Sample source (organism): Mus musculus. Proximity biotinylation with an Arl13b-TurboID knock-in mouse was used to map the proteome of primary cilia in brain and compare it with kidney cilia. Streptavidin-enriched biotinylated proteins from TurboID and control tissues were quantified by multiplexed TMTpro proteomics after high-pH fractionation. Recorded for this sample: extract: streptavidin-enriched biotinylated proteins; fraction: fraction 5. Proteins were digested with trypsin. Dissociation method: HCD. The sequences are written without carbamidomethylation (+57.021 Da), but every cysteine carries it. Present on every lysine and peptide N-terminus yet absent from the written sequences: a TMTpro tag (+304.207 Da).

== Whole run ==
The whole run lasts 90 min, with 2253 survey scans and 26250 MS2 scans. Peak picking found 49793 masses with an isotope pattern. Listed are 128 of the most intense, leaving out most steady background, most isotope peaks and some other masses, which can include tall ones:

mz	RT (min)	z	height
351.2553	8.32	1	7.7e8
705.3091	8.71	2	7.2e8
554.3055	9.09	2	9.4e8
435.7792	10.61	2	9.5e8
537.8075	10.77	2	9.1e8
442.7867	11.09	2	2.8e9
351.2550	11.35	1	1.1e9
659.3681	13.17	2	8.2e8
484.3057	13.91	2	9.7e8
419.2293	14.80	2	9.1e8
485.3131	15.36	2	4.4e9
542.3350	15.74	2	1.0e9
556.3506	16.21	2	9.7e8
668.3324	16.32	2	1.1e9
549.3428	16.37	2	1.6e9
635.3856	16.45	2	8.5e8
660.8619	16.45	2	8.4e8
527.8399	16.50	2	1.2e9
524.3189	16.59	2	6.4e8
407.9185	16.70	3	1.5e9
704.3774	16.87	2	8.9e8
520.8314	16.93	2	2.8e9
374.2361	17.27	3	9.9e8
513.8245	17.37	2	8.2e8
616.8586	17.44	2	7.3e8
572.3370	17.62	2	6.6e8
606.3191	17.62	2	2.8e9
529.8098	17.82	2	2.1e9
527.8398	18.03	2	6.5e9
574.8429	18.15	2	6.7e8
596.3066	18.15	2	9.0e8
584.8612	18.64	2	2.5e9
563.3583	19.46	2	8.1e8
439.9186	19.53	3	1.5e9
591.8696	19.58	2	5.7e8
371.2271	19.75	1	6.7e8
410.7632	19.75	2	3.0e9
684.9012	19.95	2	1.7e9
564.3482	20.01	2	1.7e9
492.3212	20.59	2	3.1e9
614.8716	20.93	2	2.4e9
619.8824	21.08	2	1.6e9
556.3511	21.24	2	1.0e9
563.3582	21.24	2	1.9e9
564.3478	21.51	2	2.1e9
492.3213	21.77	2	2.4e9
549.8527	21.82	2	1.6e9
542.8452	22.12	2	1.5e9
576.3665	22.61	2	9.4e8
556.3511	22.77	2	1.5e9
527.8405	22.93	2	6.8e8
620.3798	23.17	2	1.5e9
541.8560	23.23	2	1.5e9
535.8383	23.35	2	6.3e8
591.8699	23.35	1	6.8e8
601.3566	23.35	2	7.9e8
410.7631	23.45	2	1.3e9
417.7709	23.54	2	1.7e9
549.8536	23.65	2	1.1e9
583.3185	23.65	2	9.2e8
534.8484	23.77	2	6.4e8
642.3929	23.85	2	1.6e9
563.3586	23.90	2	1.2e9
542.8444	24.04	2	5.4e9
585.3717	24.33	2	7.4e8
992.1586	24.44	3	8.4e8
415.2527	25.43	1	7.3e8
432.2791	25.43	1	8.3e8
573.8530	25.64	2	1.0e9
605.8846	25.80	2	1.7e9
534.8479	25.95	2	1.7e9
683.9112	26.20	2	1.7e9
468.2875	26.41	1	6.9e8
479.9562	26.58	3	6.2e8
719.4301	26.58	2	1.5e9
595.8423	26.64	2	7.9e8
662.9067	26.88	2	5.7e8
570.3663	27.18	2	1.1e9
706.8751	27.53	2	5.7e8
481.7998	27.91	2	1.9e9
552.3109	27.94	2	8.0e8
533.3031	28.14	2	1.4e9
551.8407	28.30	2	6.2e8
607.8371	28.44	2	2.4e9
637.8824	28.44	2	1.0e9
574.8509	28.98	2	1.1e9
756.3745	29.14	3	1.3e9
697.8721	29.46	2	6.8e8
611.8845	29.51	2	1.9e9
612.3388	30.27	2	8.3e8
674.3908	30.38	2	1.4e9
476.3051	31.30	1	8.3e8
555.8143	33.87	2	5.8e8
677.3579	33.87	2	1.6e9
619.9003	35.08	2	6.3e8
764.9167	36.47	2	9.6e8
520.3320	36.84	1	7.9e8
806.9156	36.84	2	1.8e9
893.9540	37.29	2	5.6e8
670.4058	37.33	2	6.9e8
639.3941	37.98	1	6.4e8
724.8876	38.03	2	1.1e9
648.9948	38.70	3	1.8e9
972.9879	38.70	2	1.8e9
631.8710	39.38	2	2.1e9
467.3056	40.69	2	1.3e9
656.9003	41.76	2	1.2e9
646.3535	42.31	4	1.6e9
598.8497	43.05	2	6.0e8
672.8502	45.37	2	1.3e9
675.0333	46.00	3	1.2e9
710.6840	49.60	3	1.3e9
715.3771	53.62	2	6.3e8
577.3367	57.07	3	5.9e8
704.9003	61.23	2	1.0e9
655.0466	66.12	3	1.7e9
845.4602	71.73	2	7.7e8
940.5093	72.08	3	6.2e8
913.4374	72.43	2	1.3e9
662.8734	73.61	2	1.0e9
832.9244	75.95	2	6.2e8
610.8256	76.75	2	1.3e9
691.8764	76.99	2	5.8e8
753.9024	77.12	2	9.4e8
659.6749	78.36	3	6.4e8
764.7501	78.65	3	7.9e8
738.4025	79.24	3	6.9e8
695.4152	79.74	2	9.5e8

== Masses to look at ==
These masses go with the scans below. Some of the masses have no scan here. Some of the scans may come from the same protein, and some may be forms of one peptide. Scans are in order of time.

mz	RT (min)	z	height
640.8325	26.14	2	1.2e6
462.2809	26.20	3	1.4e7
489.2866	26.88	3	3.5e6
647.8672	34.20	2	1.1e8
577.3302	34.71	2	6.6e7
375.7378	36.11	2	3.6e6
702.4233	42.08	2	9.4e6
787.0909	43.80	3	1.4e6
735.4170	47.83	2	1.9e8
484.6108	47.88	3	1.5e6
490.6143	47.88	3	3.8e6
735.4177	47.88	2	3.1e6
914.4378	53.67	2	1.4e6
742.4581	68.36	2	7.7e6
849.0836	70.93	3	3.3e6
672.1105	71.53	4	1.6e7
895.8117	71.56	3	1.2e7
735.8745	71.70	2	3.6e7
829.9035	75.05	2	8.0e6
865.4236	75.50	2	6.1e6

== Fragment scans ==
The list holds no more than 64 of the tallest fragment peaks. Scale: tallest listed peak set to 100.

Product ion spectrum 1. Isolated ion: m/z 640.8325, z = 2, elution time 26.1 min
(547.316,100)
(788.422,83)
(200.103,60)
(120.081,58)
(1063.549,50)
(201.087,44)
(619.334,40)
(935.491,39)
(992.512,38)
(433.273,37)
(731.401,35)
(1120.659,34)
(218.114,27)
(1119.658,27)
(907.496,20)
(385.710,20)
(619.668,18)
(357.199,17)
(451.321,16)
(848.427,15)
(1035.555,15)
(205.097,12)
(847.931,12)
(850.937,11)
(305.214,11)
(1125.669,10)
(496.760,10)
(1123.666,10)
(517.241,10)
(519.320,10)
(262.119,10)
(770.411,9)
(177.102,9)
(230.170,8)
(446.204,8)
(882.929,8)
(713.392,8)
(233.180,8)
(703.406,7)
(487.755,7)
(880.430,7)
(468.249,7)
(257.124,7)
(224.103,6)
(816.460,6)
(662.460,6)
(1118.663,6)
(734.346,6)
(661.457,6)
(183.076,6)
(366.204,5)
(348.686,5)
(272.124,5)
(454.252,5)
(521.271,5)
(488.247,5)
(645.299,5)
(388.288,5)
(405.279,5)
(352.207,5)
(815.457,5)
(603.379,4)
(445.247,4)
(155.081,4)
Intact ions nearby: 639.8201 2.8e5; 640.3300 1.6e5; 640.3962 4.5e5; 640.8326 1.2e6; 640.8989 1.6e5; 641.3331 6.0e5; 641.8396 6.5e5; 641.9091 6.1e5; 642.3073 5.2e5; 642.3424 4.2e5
Possible peptides:
#1 QNPSGFGAQA | very strong
Ions assigned:
(547.316,100) (b2)
(788.422,83) (b5)
(200.103,60) (y2-18)
(120.081,58) (F immonium)
(1063.549,50) (b8)
(201.087,44) (y2-17)
(619.334,40) (?)
(935.491,39) (b6)
(992.512,38) (b7)
(433.273,37) (b1)
(731.401,35) (b4)
(1120.659,34) (?)
(218.114,27) (y2)
(1119.658,27) (?)
(907.496,20) (a6)
(385.710,20) (?)
(619.668,18) (?)
(357.199,17) (?)
(451.321,16) (?)
(848.427,15) (?)
(1035.555,15) (a8)
(205.097,12) (int. GF)
(847.931,12) (?)
(850.937,11) (?)
(305.214,11) (intact tag)
(1125.669,10) (?)
(496.760,10) (?)
(1123.666,10) (?)
(517.241,10) (int. PSGFGA)
(519.320,10) (a2)
(262.119,10) (int. GFG)
(770.411,9) (b5-18)
(177.102,9) (int. GF-28)
(230.170,8) (?)
(446.204,8) (int. PSGFG)
(882.929,8) (?)
(713.392,8) (b4-18)
(233.180,8) (?)
(703.406,7) (a4)
(487.755,7) (?)
(880.430,7) (?)
(468.249,7) (?)
(257.124,7) (int. GAQ)
(224.103,6) (?)
(816.460,6) (?)
(662.460,6) (?)
(1118.663,6) (?)
(734.346,6) (y8)
(661.457,6) (?)
(183.076,6) (?)
(366.204,5) (?)
(348.686,5) (?)
(272.124,5) (y3-17)
(454.252,5) (?)
(521.271,5) (?)
(488.247,5) (?)
(645.299,5) (?)
(388.288,5) (?)
(405.279,5) (a1)
(352.207,5) (?)
(815.457,5) (?)
(603.379,4) (?)
(445.247,4) (?)
(155.081,4) (?)

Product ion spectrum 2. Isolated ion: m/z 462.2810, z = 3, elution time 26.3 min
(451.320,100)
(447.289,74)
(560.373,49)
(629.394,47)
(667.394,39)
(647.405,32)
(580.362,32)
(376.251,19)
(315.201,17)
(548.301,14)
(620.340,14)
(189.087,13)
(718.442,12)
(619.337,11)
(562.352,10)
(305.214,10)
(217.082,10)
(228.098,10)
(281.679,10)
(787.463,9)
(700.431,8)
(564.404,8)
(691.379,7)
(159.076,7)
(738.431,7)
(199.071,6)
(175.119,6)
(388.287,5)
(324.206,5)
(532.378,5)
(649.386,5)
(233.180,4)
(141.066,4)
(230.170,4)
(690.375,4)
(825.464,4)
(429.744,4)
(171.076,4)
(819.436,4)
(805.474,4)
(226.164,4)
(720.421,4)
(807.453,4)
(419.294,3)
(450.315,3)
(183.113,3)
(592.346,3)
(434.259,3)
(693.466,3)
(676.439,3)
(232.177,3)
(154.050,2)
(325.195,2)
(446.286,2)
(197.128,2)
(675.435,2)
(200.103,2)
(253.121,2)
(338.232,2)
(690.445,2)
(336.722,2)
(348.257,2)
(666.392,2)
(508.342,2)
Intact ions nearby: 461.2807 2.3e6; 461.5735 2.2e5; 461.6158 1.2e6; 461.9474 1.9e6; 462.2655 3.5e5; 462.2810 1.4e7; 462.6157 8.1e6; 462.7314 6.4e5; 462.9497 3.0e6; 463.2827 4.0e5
Possible peptides:
#1 AAISASEK | very strong
Ions assigned:
(451.320,100) (y1)
(447.289,74) (b2)
(560.373,49) (b3)
(629.394,47) (b4-18)
(667.394,39) (y3)
(647.405,32) (b4)
(580.362,32) (y2)
(376.251,19) (b1)
(315.201,17) (?)
(548.301,14) (?)
(620.340,14) (?)
(189.087,13) (int. SE-28)
(718.442,12) (b5)
(619.337,11) (?)
(562.352,10) (y2-18)
(305.214,10) (intact tag)
(217.082,10) (int. SE)
(228.098,10) (?)
(281.679,10) (y2-18^2)
(787.463,9) (b6-18)
(700.431,8) (b5-18)
(564.404,8) (?)
(691.379,7) (?)
(159.076,7) (int. SA)
(738.431,7) (y4)
(199.071,6) (int. SE-18)
(175.119,6) (?)
(388.287,5) (?)
(324.206,5) (?)
(532.378,5) (a3)
(649.386,5) (y3-18)
(233.180,4) (?)
(141.066,4) (int. SA-18)
(230.170,4) (?)
(690.375,4) (?)
(825.464,4) (y5)
(429.744,4) (?)
(171.076,4) (?)
(819.436,4) (?)
(805.474,4) (b6)
(226.164,4) (y1^2)
(720.421,4) (y4-18)
(807.453,4) (y5-18)
(419.294,3) (a2)
(450.315,3) (?)
(183.113,3) (?)
(592.346,3) (?)
(434.259,3) (?)
(693.466,3) (?)
(676.439,3) (?)
(232.177,3) (?)
(154.050,2) (?)
(325.195,2) (y3-18^2)
(446.286,2) (?)
(197.128,2) (?)
(675.435,2) (?)
(200.103,2) (?)
(253.121,2) (?)
(338.232,2) (?)
(690.445,2) (a5)
(336.722,2) (?)
(348.257,2) (a1)
(666.392,2) (?)
(508.342,2) (?)

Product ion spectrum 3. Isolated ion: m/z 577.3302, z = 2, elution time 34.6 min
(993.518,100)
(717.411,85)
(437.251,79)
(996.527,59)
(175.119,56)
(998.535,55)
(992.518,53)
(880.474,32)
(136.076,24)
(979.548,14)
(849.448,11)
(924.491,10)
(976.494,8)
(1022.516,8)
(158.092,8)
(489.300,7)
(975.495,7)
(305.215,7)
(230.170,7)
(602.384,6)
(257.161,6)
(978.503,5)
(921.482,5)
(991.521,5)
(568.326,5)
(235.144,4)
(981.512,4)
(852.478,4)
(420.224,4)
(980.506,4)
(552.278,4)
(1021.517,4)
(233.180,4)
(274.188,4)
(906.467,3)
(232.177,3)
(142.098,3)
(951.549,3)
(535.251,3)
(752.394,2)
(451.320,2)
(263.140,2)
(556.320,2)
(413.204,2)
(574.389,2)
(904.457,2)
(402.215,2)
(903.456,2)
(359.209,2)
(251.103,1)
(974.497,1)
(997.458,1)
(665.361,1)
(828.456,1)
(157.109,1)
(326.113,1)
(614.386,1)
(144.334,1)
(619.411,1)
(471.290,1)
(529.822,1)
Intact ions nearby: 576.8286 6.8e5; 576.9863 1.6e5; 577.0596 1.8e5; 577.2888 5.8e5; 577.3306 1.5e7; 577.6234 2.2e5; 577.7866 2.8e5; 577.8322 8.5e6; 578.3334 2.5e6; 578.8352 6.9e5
Possible peptides:
#1 PSIDYVR | very strong
Ions assigned:
(993.518,100) (?)
(717.411,85) (b4)
(437.251,79) (y3)
(996.527,59) (?)
(175.119,56) (y1)
(998.535,55) (?)
(992.518,53) (?)
(880.474,32) (b5)
(136.076,24) (Y immonium)
(979.548,14) (b6)
(849.448,11) (?)
(924.491,10) (?)
(976.494,8) (?)
(1022.516,8) (?)
(158.092,8) (y1-17)
(489.300,7) (b2)
(975.495,7) (?)
(305.215,7) (intact tag)
(230.170,7) (?)
(602.384,6) (b3)
(257.161,6) (y2-17)
(978.503,5) (?)
(921.482,5) (?)
(991.521,5) (?)
(568.326,5) (precursor-18^2)
(235.144,4) (int. YV-28)
(981.512,4) (?)
(852.478,4) (a5)
(420.224,4) (y3-17)
(980.506,4) (?)
(552.278,4) (y4)
(1021.517,4) (?)
(233.180,4) (?)
(274.188,4) (y2)
(906.467,3) (?)
(232.177,3) (?)
(142.098,3) (?)
(951.549,3) (a6)
(535.251,3) (y4-17)
(752.394,2) (y6)
(451.320,2) (?)
(263.140,2) (int. YV)
(556.320,2) (?)
(413.204,2) (?)
(574.389,2) (a3)
(904.457,2) (?)
(402.215,2) (?)
(903.456,2) (?)
(359.209,2) (?)
(251.103,1) (?)
(974.497,1) (?)
(997.458,1) (?)
(665.361,1) (y5)
(828.456,1) (?)
(157.109,1) (y1-18)
(326.113,1) (?)
(614.386,1) (?)
(144.334,1) (?)
(619.411,1) (?)
(471.290,1) (b2-18)
(529.822,1) (?)

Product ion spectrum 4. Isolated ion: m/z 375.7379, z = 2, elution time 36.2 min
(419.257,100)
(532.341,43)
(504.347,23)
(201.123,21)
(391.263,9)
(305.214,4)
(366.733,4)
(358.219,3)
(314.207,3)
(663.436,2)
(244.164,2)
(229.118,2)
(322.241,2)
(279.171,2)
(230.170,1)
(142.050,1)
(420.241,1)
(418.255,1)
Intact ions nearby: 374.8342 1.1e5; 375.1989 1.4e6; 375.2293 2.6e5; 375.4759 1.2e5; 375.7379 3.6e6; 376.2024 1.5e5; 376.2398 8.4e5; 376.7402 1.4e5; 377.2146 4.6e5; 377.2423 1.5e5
Possible peptides: unknown

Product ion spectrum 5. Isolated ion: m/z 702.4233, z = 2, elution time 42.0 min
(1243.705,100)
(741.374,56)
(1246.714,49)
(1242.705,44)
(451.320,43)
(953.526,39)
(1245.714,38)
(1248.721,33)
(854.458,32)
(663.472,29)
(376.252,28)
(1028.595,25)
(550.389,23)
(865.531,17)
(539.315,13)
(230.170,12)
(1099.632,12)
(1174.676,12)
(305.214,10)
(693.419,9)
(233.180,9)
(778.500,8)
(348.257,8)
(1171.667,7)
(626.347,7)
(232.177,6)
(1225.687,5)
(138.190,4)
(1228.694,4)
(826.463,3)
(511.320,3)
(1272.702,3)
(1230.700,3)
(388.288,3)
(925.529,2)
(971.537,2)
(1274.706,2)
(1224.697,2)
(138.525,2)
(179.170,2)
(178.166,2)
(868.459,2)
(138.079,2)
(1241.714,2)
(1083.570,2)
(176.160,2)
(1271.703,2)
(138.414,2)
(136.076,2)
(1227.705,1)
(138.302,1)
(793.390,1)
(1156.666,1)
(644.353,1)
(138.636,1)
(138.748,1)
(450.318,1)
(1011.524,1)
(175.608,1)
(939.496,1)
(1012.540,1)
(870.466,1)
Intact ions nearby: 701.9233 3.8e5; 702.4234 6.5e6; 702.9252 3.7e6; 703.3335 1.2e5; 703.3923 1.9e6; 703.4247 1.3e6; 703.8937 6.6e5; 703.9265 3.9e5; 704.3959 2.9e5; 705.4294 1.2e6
Possible peptides:
#1 AYSDIVK | very strong
Ions assigned:
(1243.705,100) (?)
(741.374,56) (b4)
(1246.714,49) (?)
(1242.705,44) (?)
(451.320,43) (y1)
(953.526,39) (b6)
(1245.714,38) (?)
(1248.721,33) (?)
(854.458,32) (b5)
(663.472,29) (y3)
(376.252,28) (b1)
(1028.595,25) (y6)
(550.389,23) (y2)
(865.531,17) (y5)
(539.315,13) (b2)
(230.170,12) (?)
(1099.632,12) (?)
(1174.676,12) (?)
(305.214,10) (intact tag)
(693.419,9) (precursor-18^2)
(233.180,9) (?)
(778.500,8) (y4)
(348.257,8) (a1)
(1171.667,7) (?)
(626.347,7) (b3)
(232.177,6) (?)
(1225.687,5) (?)
(138.190,4) (?)
(1228.694,4) (?)
(826.463,3) (a5)
(511.320,3) (a2)
(1272.702,3) (?)
(1230.700,3) (?)
(388.288,3) (?)
(925.529,2) (a6)
(971.537,2) (?)
(1274.706,2) (?)
(1224.697,2) (?)
(138.525,2) (?)
(179.170,2) (?)
(178.166,2) (?)
(868.459,2) (?)
(138.079,2) (?)
(1241.714,2) (?)
(1083.570,2) (?)
(176.160,2) (?)
(1271.703,2) (?)
(138.414,2) (?)
(136.076,2) (Y immonium)
(1227.705,1) (?)
(138.302,1) (?)
(793.390,1) (?)
(1156.666,1) (?)
(644.353,1) (?)
(138.636,1) (?)
(138.748,1) (?)
(450.318,1) (?)
(1011.524,1) (?)
(175.608,1) (?)
(939.496,1) (?)
(1012.540,1) (?)
(870.466,1) (?)

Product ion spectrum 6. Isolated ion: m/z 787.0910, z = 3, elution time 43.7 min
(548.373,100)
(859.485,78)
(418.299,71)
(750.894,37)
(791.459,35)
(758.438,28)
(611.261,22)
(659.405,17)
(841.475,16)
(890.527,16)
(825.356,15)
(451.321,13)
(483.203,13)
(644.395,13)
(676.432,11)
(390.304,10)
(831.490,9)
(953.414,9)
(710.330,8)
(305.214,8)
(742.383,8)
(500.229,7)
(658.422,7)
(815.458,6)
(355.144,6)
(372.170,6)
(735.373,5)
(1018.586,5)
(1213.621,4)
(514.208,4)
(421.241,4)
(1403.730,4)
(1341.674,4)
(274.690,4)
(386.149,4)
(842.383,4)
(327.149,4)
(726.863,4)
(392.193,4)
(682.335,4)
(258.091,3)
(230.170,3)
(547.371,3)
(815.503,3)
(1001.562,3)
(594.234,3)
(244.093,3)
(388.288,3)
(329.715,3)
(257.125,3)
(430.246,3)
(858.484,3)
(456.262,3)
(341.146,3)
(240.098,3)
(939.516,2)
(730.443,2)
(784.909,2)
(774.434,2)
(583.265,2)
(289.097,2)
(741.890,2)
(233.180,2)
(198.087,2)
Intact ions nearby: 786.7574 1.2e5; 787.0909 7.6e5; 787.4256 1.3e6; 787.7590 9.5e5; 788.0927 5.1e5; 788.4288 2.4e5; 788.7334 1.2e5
Possible peptides:
#1 LPENTPPCQQVDQPK | very strong
Ions assigned:
(548.373,100) (y2)
(859.485,78) (b5)
(418.299,71) (b1)
(750.894,37) (y10^2)
(791.459,35) (y4)
(758.438,28) (b4)
(611.261,22) (int. PPCQQ)
(659.405,17) (y3-17)
(841.475,16) (b5-18)
(890.527,16) (y5)
(825.356,15) (?)
(451.321,13) (y1)
(483.203,13) (int. PPCQ)
(644.395,13) (b3)
(676.432,11) (y3)
(390.304,10) (a1)
(831.490,9) (a5)
(953.414,9) (?)
(710.330,8) (int. PPCQQV)
(305.214,8) (intact tag)
(742.383,8) (y10-17^2)
(500.229,7) (?)
(658.422,7) (y3-18)
(815.458,6) (?)
(355.144,6) (int. PPC)
(372.170,6) (?)
(735.373,5) (?)
(1018.586,5) (y6)
(1213.621,4) (b8)
(514.208,4) (int. PCQQ)
(421.241,4) (?)
(1403.730,4) (y9)
(1341.674,4) (b9)
(274.690,4) (y2^2)
(386.149,4) (int. PCQ)
(842.383,4) (?)
(327.149,4) (?)
(726.863,4) (?)
(392.193,4) (?)
(682.335,4) (?)
(258.091,3) (int. PC)
(230.170,3) (?)
(547.371,3) (?)
(815.503,3) (?)
(1001.562,3) (y6-17)
(594.234,3) (?)
(244.093,3) (int. EN)
(388.288,3) (?)
(329.715,3) (?)
(257.125,3) (int. QQ)
(430.246,3) (?)
(858.484,3) (?)
(456.262,3) (?)
(341.146,3) (int. PEN)
(240.098,3) (?)
(939.516,2) (b6-17)
(730.443,2) (a4)
(784.909,2) (?)
(774.434,2) (y4-17)
(583.265,2) (?)
(289.097,2) (int. CQ)
(741.890,2) (y10-18^2)
(233.180,2) (?)
(198.087,2) (?)

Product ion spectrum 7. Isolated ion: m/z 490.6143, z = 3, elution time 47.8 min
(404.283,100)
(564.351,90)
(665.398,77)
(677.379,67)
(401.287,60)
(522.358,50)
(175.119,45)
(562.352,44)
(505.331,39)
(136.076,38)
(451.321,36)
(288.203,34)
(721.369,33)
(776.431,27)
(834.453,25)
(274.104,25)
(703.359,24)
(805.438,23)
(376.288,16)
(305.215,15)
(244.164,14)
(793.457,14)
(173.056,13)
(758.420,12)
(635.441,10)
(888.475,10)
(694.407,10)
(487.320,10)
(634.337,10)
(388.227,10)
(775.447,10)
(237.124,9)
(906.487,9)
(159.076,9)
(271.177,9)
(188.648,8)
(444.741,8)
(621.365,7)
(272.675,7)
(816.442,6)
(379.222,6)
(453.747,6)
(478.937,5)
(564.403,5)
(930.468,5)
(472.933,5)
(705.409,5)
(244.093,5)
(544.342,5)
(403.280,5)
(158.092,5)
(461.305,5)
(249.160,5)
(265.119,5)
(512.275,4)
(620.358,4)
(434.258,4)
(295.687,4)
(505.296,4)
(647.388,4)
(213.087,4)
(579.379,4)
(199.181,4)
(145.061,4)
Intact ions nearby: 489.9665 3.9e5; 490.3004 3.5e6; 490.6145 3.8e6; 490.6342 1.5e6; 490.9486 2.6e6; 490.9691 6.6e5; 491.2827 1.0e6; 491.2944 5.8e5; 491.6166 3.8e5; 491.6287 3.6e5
Possible peptides:
#1 VTGDQTYLLR | very strong
Ions assigned:
(404.283,100) (b1)
(564.351,90) (y4)
(665.398,77) (y5)
(677.379,67) (b4)
(401.287,60) (y3)
(522.358,50) (?)
(175.119,45) (y1)
(562.352,44) (b3)
(505.331,39) (b2)
(136.076,38) (Y immonium)
(451.321,36) (?)
(288.203,34) (y2)
(721.369,33) (?)
(776.431,27) (y6-17)
(834.453,25) (?)
(274.104,25) (int. TGD)
(703.359,24) (?)
(805.438,23) (b5)
(376.288,16) (a1)
(305.215,15) (intact tag)
(244.164,14) (?)
(793.457,14) (y6)
(173.056,13) (int. GD)
(758.420,12) (?)
(635.441,10) (?)
(888.475,10) (b6-18)
(694.407,10) (?)
(487.320,10) (b2-18)
(634.337,10) (?)
(388.227,10) (y6-18^2)
(775.447,10) (y6-18)
(237.124,9) (int. TY-28)
(906.487,9) (b6)
(159.076,9) (int. TG)
(271.177,9) (y2-17)
(188.648,8) (?)
(444.741,8) (?)
(621.365,7) (?)
(272.675,7) (?)
(816.442,6) (?)
(379.222,6) (?)
(453.747,6) (?)
(478.937,5) (?)
(564.403,5) (?)
(930.468,5) (?)
(472.933,5) (?)
(705.409,5) (?)
(244.093,5) (int. DQ)
(544.342,5) (b3-18)
(403.280,5) (?)
(158.092,5) (y1-17)
(461.305,5) (?)
(249.160,5) (?)
(265.119,5) (int. TY)
(512.275,4) (?)
(620.358,4) (?)
(434.258,4) (?)
(295.687,4) (?)
(505.296,4) (?)
(647.388,4) (y5-18)
(213.087,4) (?)
(579.379,4) (?)
(199.181,4) (?)
(145.061,4) (int. GD-28)
Apparently also in the isolation window: EAESLIAK, charge 3, m/z 490.30; its peaks: 451.321 [y1] | 505.296 [b2] | 522.358 [y2] | 634.337 [b3] | 635.441 [y3] | 721.369 [b4] | 834.453 [b5]

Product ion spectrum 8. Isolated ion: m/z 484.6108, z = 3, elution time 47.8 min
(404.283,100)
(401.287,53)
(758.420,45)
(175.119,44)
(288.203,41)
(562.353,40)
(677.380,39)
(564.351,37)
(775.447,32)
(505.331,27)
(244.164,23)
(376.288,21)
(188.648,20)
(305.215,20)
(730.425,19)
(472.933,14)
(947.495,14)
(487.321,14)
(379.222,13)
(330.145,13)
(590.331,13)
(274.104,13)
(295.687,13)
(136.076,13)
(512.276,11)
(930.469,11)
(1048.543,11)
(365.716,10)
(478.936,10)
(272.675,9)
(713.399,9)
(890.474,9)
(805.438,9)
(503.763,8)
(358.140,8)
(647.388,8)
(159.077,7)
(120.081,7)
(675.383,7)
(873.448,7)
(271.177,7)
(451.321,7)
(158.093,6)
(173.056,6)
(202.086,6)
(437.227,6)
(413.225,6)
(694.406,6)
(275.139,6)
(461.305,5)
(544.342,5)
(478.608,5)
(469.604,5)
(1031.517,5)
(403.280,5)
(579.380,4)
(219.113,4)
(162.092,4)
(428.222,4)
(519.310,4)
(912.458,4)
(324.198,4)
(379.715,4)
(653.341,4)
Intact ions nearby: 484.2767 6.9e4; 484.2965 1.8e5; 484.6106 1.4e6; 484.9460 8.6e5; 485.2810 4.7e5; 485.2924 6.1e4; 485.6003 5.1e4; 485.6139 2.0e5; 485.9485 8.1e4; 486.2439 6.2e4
Against scan 7, this peptide measures about 18.01 Da lighter. The peaks in common include that scan's b2, b3, b4, b5, y1, y2, y3 and y4. Shifted by that mass: scan 7's y5 to 647.388, y6 to 775.447.
Possible peptides:
#1 VTGDQT(-h2o)YLLR | strong
Ions assigned:
(404.283,100) (b1)
(401.287,53) (y3)
(758.420,45) (y6-17)
(175.119,44) (y1)
(288.203,41) (y2)
(562.353,40) (b3)
(677.380,39) (b4)
(564.351,37) (y4)
(775.447,32) (y6)
(505.331,27) (b2)
(244.164,23) (?)
(376.288,21) (a1)
(188.648,20) (?)
(305.215,20) (intact tag)
(730.425,19) (?)
(472.933,14) (?)
(947.495,14) (y8)
(487.321,14) (b2-18)
(379.222,13) (y6-18^2)
(330.145,13) (?)
(590.331,13) (?)
(274.104,13) (int. TGD)
(295.687,13) (?)
(136.076,13) (Y immonium)
(512.276,11) (?)
(930.469,11) (y8-17)
(1048.543,11) (y9)
(365.716,10) (?)
(478.936,10) (precursor-17^3)
(272.675,9) (?)
(713.399,9) (?)
(890.474,9) (y7)
(805.438,9) (b5)
(503.763,8) (?)
(358.140,8) (?)
(647.388,8) (y5)
(159.077,7) (int. TG)
(120.081,7) (?)
(675.383,7) (?)
(873.448,7) (y7-17)
(271.177,7) (y2-17)
(451.321,7) (?)
(158.093,6) (y1-17)
(173.056,6) (int. GD)
(202.086,6) (?)
(437.227,6) (y7-17^2)
(413.225,6) (?)
(694.406,6) (?)
(275.139,6) (?)
(461.305,5) (?)
(544.342,5) (b3-18)
(478.608,5) (precursor-18^3)
(469.604,5) (?)
(1031.517,5) (y9-17)
(403.280,5) (?)
(579.380,4) (?)
(219.113,4) (?)
(162.092,4) (?)
(428.222,4) (?)
(519.310,4) (?)
(912.458,4) (?)
(324.198,4) (y5^2)
(379.715,4) (y6-17^2)
(653.341,4) (?)

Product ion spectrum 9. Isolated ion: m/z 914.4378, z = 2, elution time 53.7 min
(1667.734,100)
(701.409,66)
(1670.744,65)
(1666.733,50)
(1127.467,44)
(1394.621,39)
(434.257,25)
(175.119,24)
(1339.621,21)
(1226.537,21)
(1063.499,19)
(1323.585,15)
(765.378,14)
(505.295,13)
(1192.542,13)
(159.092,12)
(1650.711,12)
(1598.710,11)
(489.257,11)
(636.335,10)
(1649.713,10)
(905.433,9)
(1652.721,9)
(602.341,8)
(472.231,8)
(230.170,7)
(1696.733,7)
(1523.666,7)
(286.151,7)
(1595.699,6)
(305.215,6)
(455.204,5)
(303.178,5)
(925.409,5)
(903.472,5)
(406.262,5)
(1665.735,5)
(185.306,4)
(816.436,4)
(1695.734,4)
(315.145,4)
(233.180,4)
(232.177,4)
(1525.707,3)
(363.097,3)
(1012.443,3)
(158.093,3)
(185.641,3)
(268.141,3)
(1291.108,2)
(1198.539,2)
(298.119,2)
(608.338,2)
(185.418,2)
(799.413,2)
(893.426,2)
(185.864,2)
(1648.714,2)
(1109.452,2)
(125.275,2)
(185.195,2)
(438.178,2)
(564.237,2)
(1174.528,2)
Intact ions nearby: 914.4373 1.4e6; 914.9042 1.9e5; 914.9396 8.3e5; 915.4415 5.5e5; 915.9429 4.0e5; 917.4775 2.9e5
Possible peptides:
#1 EAMECSDVIWQR | very strong
Ions assigned:
(1667.734,100) (?)
(701.409,66) (y5)
(1670.744,65) (?)
(1666.733,50) (?)
(1127.467,44) (b7)
(1394.621,39) (y11)
(434.257,25) (b1)
(175.119,24) (y1)
(1339.621,21) (b9)
(1226.537,21) (b8)
(1063.499,19) (y8)
(1323.585,15) (y10)
(765.378,14) (b4)
(505.295,13) (b2)
(1192.542,13) (y9)
(159.092,12) (W immonium)
(1650.711,12) (?)
(1598.710,11) (?)
(489.257,11) (y3)
(636.335,10) (b3)
(1649.713,10) (?)
(905.433,9) (precursor-18^2)
(1652.721,9) (?)
(602.341,8) (y4)
(472.231,8) (y3-17)
(230.170,7) (?)
(1696.733,7) (?)
(1523.666,7) (?)
(286.151,7) (y2-17)
(1595.699,6) (?)
(305.215,6) (intact tag)
(455.204,5) (?)
(303.178,5) (y2)
(925.409,5) (b5)
(903.472,5) (y7)
(406.262,5) (a1)
(1665.735,5) (?)
(185.306,4) (?)
(816.436,4) (y6)
(1695.734,4) (?)
(315.145,4) (int. WQ)
(233.180,4) (?)
(232.177,4) (?)
(1525.707,3) (b10)
(363.097,3) (int. CSD)
(1012.443,3) (b6)
(158.093,3) (y1-17)
(185.641,3) (?)
(268.141,3) (?)
(1291.108,2) (?)
(1198.539,2) (a8)
(298.119,2) (?)
(608.338,2) (a3)
(185.418,2) (?)
(799.413,2) (y6-17)
(893.426,2) (?)
(185.864,2) (?)
(1648.714,2) (?)
(1109.452,2) (b7-18)
(125.275,2) (?)
(185.195,2) (?)
(438.178,2) (?)
(564.237,2) (?)
(1174.528,2) (y9-18)

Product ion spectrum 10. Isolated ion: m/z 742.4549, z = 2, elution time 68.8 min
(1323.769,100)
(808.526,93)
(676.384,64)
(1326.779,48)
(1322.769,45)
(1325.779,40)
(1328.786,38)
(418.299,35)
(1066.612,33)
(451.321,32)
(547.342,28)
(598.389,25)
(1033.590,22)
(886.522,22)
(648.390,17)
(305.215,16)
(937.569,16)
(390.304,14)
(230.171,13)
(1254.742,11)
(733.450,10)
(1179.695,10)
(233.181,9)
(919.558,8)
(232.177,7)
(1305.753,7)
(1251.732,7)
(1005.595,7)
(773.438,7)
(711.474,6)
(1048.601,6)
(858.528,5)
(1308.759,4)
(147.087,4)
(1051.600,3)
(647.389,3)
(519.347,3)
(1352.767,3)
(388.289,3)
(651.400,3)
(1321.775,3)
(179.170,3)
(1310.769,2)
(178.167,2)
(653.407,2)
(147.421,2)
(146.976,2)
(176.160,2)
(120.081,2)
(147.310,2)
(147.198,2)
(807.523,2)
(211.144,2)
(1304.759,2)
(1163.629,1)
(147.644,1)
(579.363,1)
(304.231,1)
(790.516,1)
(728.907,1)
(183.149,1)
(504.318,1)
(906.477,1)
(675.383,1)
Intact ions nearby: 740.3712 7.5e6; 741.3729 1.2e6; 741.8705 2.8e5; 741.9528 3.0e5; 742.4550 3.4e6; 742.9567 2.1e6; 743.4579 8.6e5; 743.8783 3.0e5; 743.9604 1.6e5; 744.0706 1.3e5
Possible peptides:
#1 IEEPLFK | very strong
Ions assigned:
(1323.769,100) (?)
(808.526,93) (y4)
(676.384,64) (b3)
(1326.779,48) (?)
(1322.769,45) (?)
(1325.779,40) (?)
(1328.786,38) (?)
(418.299,35) (b1)
(1066.612,33) (y6)
(451.321,32) (y1)
(547.342,28) (b2)
(598.389,25) (y2)
(1033.590,22) (b6)
(886.522,22) (b5)
(648.390,17) (a3)
(305.215,16) (intact tag)
(937.569,16) (y5)
(390.304,14) (a1)
(230.171,13) (?)
(1254.742,11) (?)
(733.450,10) (precursor-18^2)
(1179.695,10) (?)
(233.181,9) (?)
(919.558,8) (y5-18)
(232.177,7) (?)
(1305.753,7) (?)
(1251.732,7) (?)
(1005.595,7) (a6)
(773.438,7) (b4)
(711.474,6) (y3)
(1048.601,6) (y6-18)
(858.528,5) (a5)
(1308.759,4) (?)
(147.087,4) (?)
(1051.600,3) (?)
(647.389,3) (?)
(519.347,3) (a2)
(1352.767,3) (?)
(388.289,3) (?)
(651.400,3) (?)
(1321.775,3) (?)
(179.170,3) (?)
(1310.769,2) (?)
(178.167,2) (?)
(653.407,2) (?)
(147.421,2) (?)
(146.976,2) (?)
(176.160,2) (?)
(120.081,2) (F immonium)
(147.310,2) (?)
(147.198,2) (?)
(807.523,2) (?)
(211.144,2) (int. PL)
(1304.759,2) (?)
(1163.629,1) (?)
(147.644,1) (?)
(579.363,1) (?)
(304.231,1) (?)
(790.516,1) (y4-18)
(728.907,1) (?)
(183.149,1) (int. PL-28)
(504.318,1) (?)
(906.477,1) (?)
(675.383,1) (?)

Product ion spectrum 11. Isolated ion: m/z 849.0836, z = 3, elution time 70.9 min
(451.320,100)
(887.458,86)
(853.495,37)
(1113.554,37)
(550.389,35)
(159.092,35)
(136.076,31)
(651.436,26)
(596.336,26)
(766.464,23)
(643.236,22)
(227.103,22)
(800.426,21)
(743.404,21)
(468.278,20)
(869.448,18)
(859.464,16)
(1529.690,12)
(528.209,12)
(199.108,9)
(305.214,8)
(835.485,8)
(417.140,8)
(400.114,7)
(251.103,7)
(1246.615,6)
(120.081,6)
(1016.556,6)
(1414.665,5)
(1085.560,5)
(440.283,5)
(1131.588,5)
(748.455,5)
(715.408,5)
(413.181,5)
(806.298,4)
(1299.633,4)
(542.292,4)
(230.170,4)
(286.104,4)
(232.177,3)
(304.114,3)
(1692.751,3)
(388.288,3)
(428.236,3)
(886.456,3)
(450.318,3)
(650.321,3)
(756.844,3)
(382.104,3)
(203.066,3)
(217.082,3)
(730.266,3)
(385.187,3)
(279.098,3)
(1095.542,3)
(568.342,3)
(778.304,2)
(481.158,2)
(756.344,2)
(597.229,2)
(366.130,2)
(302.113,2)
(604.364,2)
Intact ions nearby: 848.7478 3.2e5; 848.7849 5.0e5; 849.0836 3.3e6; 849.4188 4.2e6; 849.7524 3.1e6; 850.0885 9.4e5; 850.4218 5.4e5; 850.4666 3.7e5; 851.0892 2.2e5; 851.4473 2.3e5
Possible peptides:
#1 YQFGSPEWDDYSDTVK | very strong
Ions assigned:
(451.320,100) (y1)
(887.458,86) (b5)
(853.495,37) (y5)
(1113.554,37) (b7)
(550.389,35) (y2)
(159.092,35) (W immonium)
(136.076,31) (Y immonium)
(651.436,26) (y3)
(596.336,26) (b2)
(766.464,23) (y4)
(643.236,22) (int. PEWDD)
(227.103,22) (int. PE)
(800.426,21) (b4)
(743.404,21) (b3)
(468.278,20) (b1)
(869.448,18) (b5-18)
(859.464,16) (a5)
(1529.690,12) (b10)
(528.209,12) (int. PEWD)
(199.108,9) (int. PE-28)
(305.214,8) (intact tag)
(835.485,8) (y5-18)
(417.140,8) (int. WDD)
(400.114,7) (?)
(251.103,7) (int. YS)
(1246.615,6) (y8)
(120.081,6) (F immonium)
(1016.556,6) (y6)
(1414.665,5) (b9)
(1085.560,5) (a7)
(440.283,5) (a1)
(1131.588,5) (y7)
(748.455,5) (y4-18)
(715.408,5) (a3)
(413.181,5) (int. PEW)
(806.298,4) (int. PEWDDY)
(1299.633,4) (b8)
(542.292,4) (?)
(230.170,4) (?)
(286.104,4) (int. SDT-18)
(232.177,3) (?)
(304.114,3) (int. SDT)
(1692.751,3) (b11)
(388.288,3) (?)
(428.236,3) (?)
(886.456,3) (?)
(450.318,3) (?)
(650.321,3) (?)
(756.844,3) (?)
(382.104,3) (?)
(203.066,3) (int. SD)
(217.082,3) (int. DT)
(730.266,3) (?)
(385.187,3) (?)
(279.098,3) (int. DY)
(1095.542,3) (b7-18)
(568.342,3) (a2)
(778.304,2) (?)
(481.158,2) (int. DDYS)
(756.344,2) (?)
(597.229,2) (?)
(366.130,2) (int. DYS)
(302.113,2) (int. WD)
(604.364,2) (?)

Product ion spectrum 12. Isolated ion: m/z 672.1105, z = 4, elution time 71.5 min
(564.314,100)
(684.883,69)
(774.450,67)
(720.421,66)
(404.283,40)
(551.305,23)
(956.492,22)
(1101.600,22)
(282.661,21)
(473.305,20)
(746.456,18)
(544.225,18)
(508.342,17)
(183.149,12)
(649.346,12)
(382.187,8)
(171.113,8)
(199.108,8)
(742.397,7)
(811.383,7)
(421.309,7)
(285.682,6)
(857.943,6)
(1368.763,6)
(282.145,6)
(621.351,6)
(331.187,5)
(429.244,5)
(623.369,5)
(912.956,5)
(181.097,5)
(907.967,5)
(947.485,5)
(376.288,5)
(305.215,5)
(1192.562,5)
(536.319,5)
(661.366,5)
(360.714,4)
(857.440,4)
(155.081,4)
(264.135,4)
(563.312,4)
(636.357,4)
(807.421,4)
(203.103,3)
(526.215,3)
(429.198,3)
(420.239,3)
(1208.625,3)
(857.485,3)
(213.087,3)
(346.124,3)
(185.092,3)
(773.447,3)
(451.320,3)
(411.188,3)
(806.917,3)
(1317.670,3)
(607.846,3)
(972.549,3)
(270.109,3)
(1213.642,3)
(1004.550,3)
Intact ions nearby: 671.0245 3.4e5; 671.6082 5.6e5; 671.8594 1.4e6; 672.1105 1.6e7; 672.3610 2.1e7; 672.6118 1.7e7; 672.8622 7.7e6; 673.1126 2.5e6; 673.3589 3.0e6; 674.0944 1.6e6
Possible peptides:
#1 VCPLPTTEDPGLPFHPN(deam)GK | very strong
Ions assigned:
(564.314,100) (b2)
(684.883,69) (y10^2)
(774.450,67) (b4)
(720.421,66) (y4)
(404.283,40) (b1)
(551.305,23) (y7^2)
(956.492,22) (y15^2)
(1101.600,22) (y7)
(282.661,21) (?)
(473.305,20) (?)
(746.456,18) (a4)
(544.225,18) (int. PTTED)
(508.342,17) (y2)
(183.149,12) (?)
(649.346,12) (int. PGLPFH)
(382.187,8) (int. PFH)
(171.113,8) (int. GL)
(199.108,8) (int. PT)
(742.397,7) (y11^2)
(811.383,7) (?)
(421.309,7) (?)
(285.682,6) (?)
(857.943,6) (y13^2 isotope)
(1368.763,6) (y10)
(282.145,6) (?)
(621.351,6) (?)
(331.187,5) (?)
(429.244,5) (y5^2)
(623.369,5) (y3)
(912.956,5) (?)
(181.097,5) (int. PT-18)
(907.967,5) (y14^2)
(947.485,5) (y15-18^2)
(376.288,5) (a1)
(305.215,5) (intact tag)
(1192.562,5) (?)
(536.319,5) (a2)
(661.366,5) (b3)
(360.714,4) (y4^2)
(857.440,4) (y13^2)
(155.081,4) (int. PG)
(264.135,4) (?)
(563.312,4) (?)
(636.357,4) (y9^2)
(807.421,4) (y12^2 isotope)
(203.103,3) (int. TT)
(526.215,3) (?)
(429.198,3) (int. PTTE)
(420.239,3) (?)
(1208.625,3) (?)
(857.485,3) (y5)
(213.087,3) (int. DP)
(346.124,3) (int. TED)
(185.092,3) (int. DP-28)
(773.447,3) (?)
(451.320,3) (y1)
(411.188,3) (?)
(806.917,3) (y12^2)
(1317.670,3) (b9)
(607.846,3) (y8^2)
(972.549,3) (b6)
(270.109,3) (int. DPG)
(1213.642,3) (?)
(1004.550,3) (y6)

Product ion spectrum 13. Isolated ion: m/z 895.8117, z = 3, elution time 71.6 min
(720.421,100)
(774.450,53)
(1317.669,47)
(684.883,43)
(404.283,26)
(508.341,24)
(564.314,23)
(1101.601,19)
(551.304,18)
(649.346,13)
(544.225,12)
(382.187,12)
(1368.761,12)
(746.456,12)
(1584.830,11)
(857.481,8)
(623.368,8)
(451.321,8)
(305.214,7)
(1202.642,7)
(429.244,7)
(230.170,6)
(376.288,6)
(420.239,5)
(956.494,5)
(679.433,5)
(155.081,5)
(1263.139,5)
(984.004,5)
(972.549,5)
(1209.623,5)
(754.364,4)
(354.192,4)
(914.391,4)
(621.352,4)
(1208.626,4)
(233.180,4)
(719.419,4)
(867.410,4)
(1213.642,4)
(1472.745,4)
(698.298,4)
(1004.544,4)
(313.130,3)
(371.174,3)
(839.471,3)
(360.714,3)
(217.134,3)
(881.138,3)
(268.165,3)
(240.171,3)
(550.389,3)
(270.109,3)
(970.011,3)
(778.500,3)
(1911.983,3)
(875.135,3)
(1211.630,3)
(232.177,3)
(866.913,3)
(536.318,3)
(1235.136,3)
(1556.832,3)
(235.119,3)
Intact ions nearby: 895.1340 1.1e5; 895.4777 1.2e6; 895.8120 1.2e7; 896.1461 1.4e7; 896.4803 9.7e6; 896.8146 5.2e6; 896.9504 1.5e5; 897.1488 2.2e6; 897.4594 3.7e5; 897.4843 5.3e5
Same neutral mass as scan 12, in a different charge state and at about the same time. Shared peaks include scan 12's y5, y5^2, y6, y7, y7^2, y10, y10^2 and y15^2.
Possible peptides:
#1 VCPLPTTEDPGLPFHPN(deam)GK | very strong
Ions assigned:
(720.421,100) (y4)
(774.450,53) (b4)
(1317.669,47) (b9)
(684.883,43) (y10^2)
(404.283,26) (b1)
(508.341,24) (y2)
(564.314,23) (b2)
(1101.601,19) (y7)
(551.304,18) (y7^2)
(649.346,13) (int. PGLPFH)
(544.225,12) (int. PTTED)
(382.187,12) (int. PFH)
(1368.761,12) (y10)
(746.456,12) (a4)
(1584.830,11) (b12)
(857.481,8) (y5)
(623.368,8) (y3)
(451.321,8) (y1)
(305.214,7) (intact tag)
(1202.642,7) (b8)
(429.244,7) (y5^2)
(230.170,6) (?)
(376.288,6) (a1)
(420.239,5) (?)
(956.494,5) (y15^2)
(679.433,5) (?)
(155.081,5) (int. PG)
(1263.139,5) (?)
(984.004,5) (?)
(972.549,5) (b6)
(1209.623,5) (?)
(754.364,4) (?)
(354.192,4) (?)
(914.391,4) (?)
(621.352,4) (?)
(1208.626,4) (?)
(233.180,4) (?)
(719.419,4) (?)
(867.410,4) (?)
(1213.642,4) (?)
(1472.745,4) (?)
(698.298,4) (?)
(1004.544,4) (y6)
(313.130,3) (?)
(371.174,3) (int. CPL)
(839.471,3) (?)
(360.714,3) (y4^2)
(217.134,3) (?)
(881.138,3) (?)
(268.165,3) (int. PGL)
(240.171,3) (?)
(550.389,3) (?)
(270.109,3) (int. DPG)
(970.011,3) (?)
(778.500,3) (?)
(1911.983,3) (y15)
(875.135,3) (?)
(1211.630,3) (?)
(232.177,3) (?)
(866.913,3) (?)
(536.318,3) (a2)
(1235.136,3) (?)
(1556.832,3) (a12)
(235.119,3) (int. HP)

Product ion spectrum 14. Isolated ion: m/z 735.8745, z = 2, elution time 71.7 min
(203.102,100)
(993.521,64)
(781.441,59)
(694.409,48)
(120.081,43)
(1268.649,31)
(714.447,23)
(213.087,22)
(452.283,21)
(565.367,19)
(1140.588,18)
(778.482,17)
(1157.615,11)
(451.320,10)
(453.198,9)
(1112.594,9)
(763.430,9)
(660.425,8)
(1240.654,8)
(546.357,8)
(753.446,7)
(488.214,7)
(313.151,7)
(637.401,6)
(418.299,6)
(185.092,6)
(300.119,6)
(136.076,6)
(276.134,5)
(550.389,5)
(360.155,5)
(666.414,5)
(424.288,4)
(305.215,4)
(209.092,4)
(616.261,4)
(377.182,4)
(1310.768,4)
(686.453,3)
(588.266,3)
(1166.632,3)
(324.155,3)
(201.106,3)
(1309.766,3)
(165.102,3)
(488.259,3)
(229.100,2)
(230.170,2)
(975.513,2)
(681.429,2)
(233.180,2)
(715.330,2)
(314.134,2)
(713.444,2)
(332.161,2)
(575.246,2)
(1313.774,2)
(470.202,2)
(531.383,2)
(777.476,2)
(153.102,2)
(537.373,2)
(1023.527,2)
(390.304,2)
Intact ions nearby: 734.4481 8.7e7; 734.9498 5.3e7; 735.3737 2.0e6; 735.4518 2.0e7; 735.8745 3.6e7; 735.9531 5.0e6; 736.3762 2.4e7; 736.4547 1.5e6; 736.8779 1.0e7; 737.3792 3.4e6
Possible peptides:
#1 FLESPDFQPS | very strong
Ions assigned:
(203.102,100) (y2)
(993.521,64) (b6)
(781.441,59) (b4)
(694.409,48) (b3)
(120.081,43) (F immonium)
(1268.649,31) (b8)
(714.447,23) (?)
(213.087,22) (int. PD)
(452.283,21) (b1)
(565.367,19) (b2)
(1140.588,18) (b7)
(778.482,17) (?)
(1157.615,11) (?)
(451.320,10) (?)
(453.198,9) (?)
(1112.594,9) (a7)
(763.430,9) (b4-18)
(660.425,8) (?)
(1240.654,8) (a8)
(546.357,8) (?)
(753.446,7) (a4)
(488.214,7) (int. PDFQ)
(313.151,7) (y3-18)
(637.401,6) (?)
(418.299,6) (?)
(185.092,6) (y2-18)
(300.119,6) (int. SPD)
(136.076,6) (?)
(276.134,5) (int. FQ)
(550.389,5) (?)
(360.155,5) (int. PDF)
(666.414,5) (a3)
(424.288,4) (a1)
(305.215,4) (intact tag)
(209.092,4) (?)
(616.261,4) (?)
(377.182,4) (?)
(1310.768,4) (?)
(686.453,3) (?)
(588.266,3) (?)
(1166.632,3) (?)
(324.155,3) (?)
(201.106,3) (?)
(1309.766,3) (?)
(165.102,3) (?)
(488.259,3) (?)
(229.100,2) (?)
(230.170,2) (?)
(975.513,2) (b6-18)
(681.429,2) (?)
(233.180,2) (?)
(715.330,2) (?)
(314.134,2) (y3-17)
(713.444,2) (?)
(332.161,2) (?)
(575.246,2) (y5-18)
(1313.774,2) (?)
(470.202,2) (?)
(531.383,2) (?)
(777.476,2) (?)
(153.102,2) (?)
(537.373,2) (a2)
(1023.527,2) (?)
(390.304,2) (?)

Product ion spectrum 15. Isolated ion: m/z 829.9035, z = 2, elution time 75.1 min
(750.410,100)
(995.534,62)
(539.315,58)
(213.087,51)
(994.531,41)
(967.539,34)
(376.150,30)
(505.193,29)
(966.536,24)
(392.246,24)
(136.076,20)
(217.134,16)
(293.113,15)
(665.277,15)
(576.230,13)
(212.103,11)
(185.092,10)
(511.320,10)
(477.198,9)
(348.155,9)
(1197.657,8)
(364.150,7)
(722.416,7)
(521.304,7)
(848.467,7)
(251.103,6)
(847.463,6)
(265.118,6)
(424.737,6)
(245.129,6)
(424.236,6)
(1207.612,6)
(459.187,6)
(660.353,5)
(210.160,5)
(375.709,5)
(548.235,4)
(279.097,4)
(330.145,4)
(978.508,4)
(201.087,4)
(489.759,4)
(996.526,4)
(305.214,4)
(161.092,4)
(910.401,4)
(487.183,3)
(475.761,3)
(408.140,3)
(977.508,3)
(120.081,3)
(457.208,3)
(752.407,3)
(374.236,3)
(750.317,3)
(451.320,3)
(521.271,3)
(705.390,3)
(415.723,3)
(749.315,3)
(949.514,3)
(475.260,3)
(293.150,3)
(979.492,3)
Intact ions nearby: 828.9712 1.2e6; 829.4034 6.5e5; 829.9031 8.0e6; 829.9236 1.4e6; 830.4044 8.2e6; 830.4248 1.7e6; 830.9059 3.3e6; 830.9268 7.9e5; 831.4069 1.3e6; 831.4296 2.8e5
Possible peptides:
#1 SFPNPFPDYEAA | very strong
Ions assigned:
(750.410,100) (b4)
(995.534,62) (?)
(539.315,58) (b2)
(213.087,51) (?)
(994.531,41) (b6)
(967.539,34) (?)
(376.150,30) (int. PDY)
(505.193,29) (int. PDYE)
(966.536,24) (a6)
(392.246,24) (b1)
(136.076,20) (Y immonium)
(217.134,16) (?)
(293.113,15) (?)
(665.277,15) (y6)
(576.230,13) (int. PDYEA)
(212.103,11) (?)
(185.092,10) (?)
(511.320,10) (a2)
(477.198,9) (?)
(348.155,9) (?)
(1197.657,8) (?)
(364.150,7) (int. YEA)
(722.416,7) (a4)
(521.304,7) (b2-18)
(848.467,7) (?)
(251.103,6) (?)
(847.463,6) (b5)
(265.118,6) (?)
(424.737,6) (?)
(245.129,6) (?)
(424.236,6) (?)
(1207.612,6) (?)
(459.187,6) (?)
(660.353,5) (?)
(210.160,5) (?)
(375.709,5) (?)
(548.235,4) (?)
(279.097,4) (?)
(330.145,4) (?)
(978.508,4) (?)
(201.087,4) (?)
(489.759,4) (?)
(996.526,4) (?)
(305.214,4) (intact tag)
(161.092,4) (y2)
(910.401,4) (?)
(487.183,3) (?)
(475.761,3) (?)
(408.140,3) (int. DYE)
(977.508,3) (b6-17)
(120.081,3) (F immonium)
(457.208,3) (int. PFPD)
(752.407,3) (?)
(374.236,3) (?)
(750.317,3) (?)
(451.320,3) (?)
(521.271,3) (?)
(705.390,3) (?)
(415.723,3) (?)
(749.315,3) (int. PFPDYE)
(949.514,3) (?)
(475.260,3) (?)
(293.150,3) (?)
(979.492,3) (?)

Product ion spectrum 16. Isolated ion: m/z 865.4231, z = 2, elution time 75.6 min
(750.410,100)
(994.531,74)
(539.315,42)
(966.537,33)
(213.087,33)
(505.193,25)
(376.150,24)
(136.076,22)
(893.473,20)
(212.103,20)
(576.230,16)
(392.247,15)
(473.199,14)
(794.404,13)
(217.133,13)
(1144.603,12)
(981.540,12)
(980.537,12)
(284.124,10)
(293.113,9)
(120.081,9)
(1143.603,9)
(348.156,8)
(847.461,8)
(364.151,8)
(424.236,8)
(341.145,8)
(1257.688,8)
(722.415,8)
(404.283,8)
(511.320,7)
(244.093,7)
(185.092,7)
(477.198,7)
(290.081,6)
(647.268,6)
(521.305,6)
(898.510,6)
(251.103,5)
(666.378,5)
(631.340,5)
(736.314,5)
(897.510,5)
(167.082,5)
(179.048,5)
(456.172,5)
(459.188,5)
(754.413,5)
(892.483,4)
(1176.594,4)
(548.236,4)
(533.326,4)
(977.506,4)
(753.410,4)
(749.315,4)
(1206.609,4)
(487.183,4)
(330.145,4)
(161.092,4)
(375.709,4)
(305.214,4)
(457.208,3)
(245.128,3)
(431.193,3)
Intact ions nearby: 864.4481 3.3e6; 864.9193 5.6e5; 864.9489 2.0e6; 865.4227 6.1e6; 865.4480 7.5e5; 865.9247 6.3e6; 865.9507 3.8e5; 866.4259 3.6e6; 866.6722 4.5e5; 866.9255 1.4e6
Against scan 15, this peptide measures about 71.04 Da heavier. Shared peaks include that scan's b1, b2, b4, b5, b6 and y2. Moved by the same mass: that scan's y6 to 736.314 (y7 here).
Possible peptides:
#1 SFPNPFPDYEAAA | very strong
Ions assigned:
(750.410,100) (b4)
(994.531,74) (b6)
(539.315,42) (b2)
(966.537,33) (a6)
(213.087,33) (?)
(505.193,25) (int. PDYE)
(376.150,24) (int. PDY)
(136.076,22) (Y immonium)
(893.473,20) (?)
(212.103,20) (?)
(576.230,16) (int. PDYEA)
(392.247,15) (b1)
(473.199,14) (?)
(794.404,13) (?)
(217.133,13) (?)
(1144.603,12) (?)
(981.540,12) (?)
(980.537,12) (?)
(284.124,10) (?)
(293.113,9) (?)
(120.081,9) (F immonium)
(1143.603,9) (?)
(348.156,8) (?)
(847.461,8) (b5)
(364.151,8) (int. YEA)
(424.236,8) (?)
(341.145,8) (?)
(1257.688,8) (?)
(722.415,8) (a4)
(404.283,8) (?)
(511.320,7) (a2)
(244.093,7) (?)
(185.092,7) (?)
(477.198,7) (?)
(290.081,6) (?)
(647.268,6) (int. PDYEAA)
(521.305,6) (b2-18)
(898.510,6) (?)
(251.103,5) (?)
(666.378,5) (?)
(631.340,5) (?)
(736.314,5) (y7)
(897.510,5) (?)
(167.082,5) (?)
(179.048,5) (?)
(456.172,5) (?)
(459.188,5) (?)
(754.413,5) (?)
(892.483,4) (?)
(1176.594,4) (?)
(548.236,4) (?)
(533.326,4) (?)
(977.506,4) (b6-17)
(753.410,4) (?)
(749.315,4) (int. PFPDYE)
(1206.609,4) (b8)
(487.183,4) (?)
(330.145,4) (?)
(161.092,4) (y2)
(375.709,4) (?)
(305.214,4) (intact tag)
(457.208,3) (int. PFPD)
(245.128,3) (?)
(431.193,3) (?)

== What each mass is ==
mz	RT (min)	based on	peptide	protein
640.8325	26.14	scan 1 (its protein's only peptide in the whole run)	QNPSGFGAQA	Gale (rests on one peptide)
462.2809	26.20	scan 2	AAISASEK	Ppp2r5a
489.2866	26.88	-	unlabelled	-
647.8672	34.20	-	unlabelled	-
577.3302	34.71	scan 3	PSIDYVR	Lancl2
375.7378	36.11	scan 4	unlabelled	-
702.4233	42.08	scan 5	AYSDIVK	Ppp2r5a
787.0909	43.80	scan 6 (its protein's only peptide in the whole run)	LPENTPPCQQVDQPK	Rnmt (rests on one peptide)
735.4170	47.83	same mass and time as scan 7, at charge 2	VTGDQTYLLR	Lancl2
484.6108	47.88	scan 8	VTGDQT(-h2o)YLLR	Lancl2
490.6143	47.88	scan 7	VTGDQTYLLR	Lancl2
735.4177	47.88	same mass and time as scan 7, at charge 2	VTGDQTYLLR	Lancl2
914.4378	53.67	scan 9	EAMECSDVIWQR	Lancl2
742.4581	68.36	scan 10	IEEPLFK	Ppp2r5a
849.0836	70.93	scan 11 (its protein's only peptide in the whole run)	YQFGSPEWDDYSDTVK	Phkg1 (rests on one peptide)
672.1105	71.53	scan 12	VCPLPTTEDPGLPFHPN(deam)GK	Lancl2
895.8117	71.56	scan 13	VCPLPTTEDPGLPFHPN(deam)GK	Lancl2
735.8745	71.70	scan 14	FLESPDFQPS	Ppp2r5a (or a close relative)
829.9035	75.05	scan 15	SFPNPFPDYEAA	Lancl2
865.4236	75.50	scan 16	SFPNPFPDYEAAA	Lancl2

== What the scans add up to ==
- Scans 2, 5, 10 and 14: 4 peptides of Serine/threonine-protein phosphatase 2A 56 kDa regulatory subunit alpha isoform (Ppp2r5a, Q6PD03). These scans cover residues 13-20, 119-125, 169-178 and 348-354 of its 486 residues. 1 of the peptides could also come from a close relative.
- Scans 3, 7, 8, 9, 12, 13, 15 and 16: 6 peptides of LanC-like protein 2 (Lancl2, Q9JJK2). These scans cover residues 22-34, 50-68, 119-128, 291-297 and 346-357 of its 450 residues.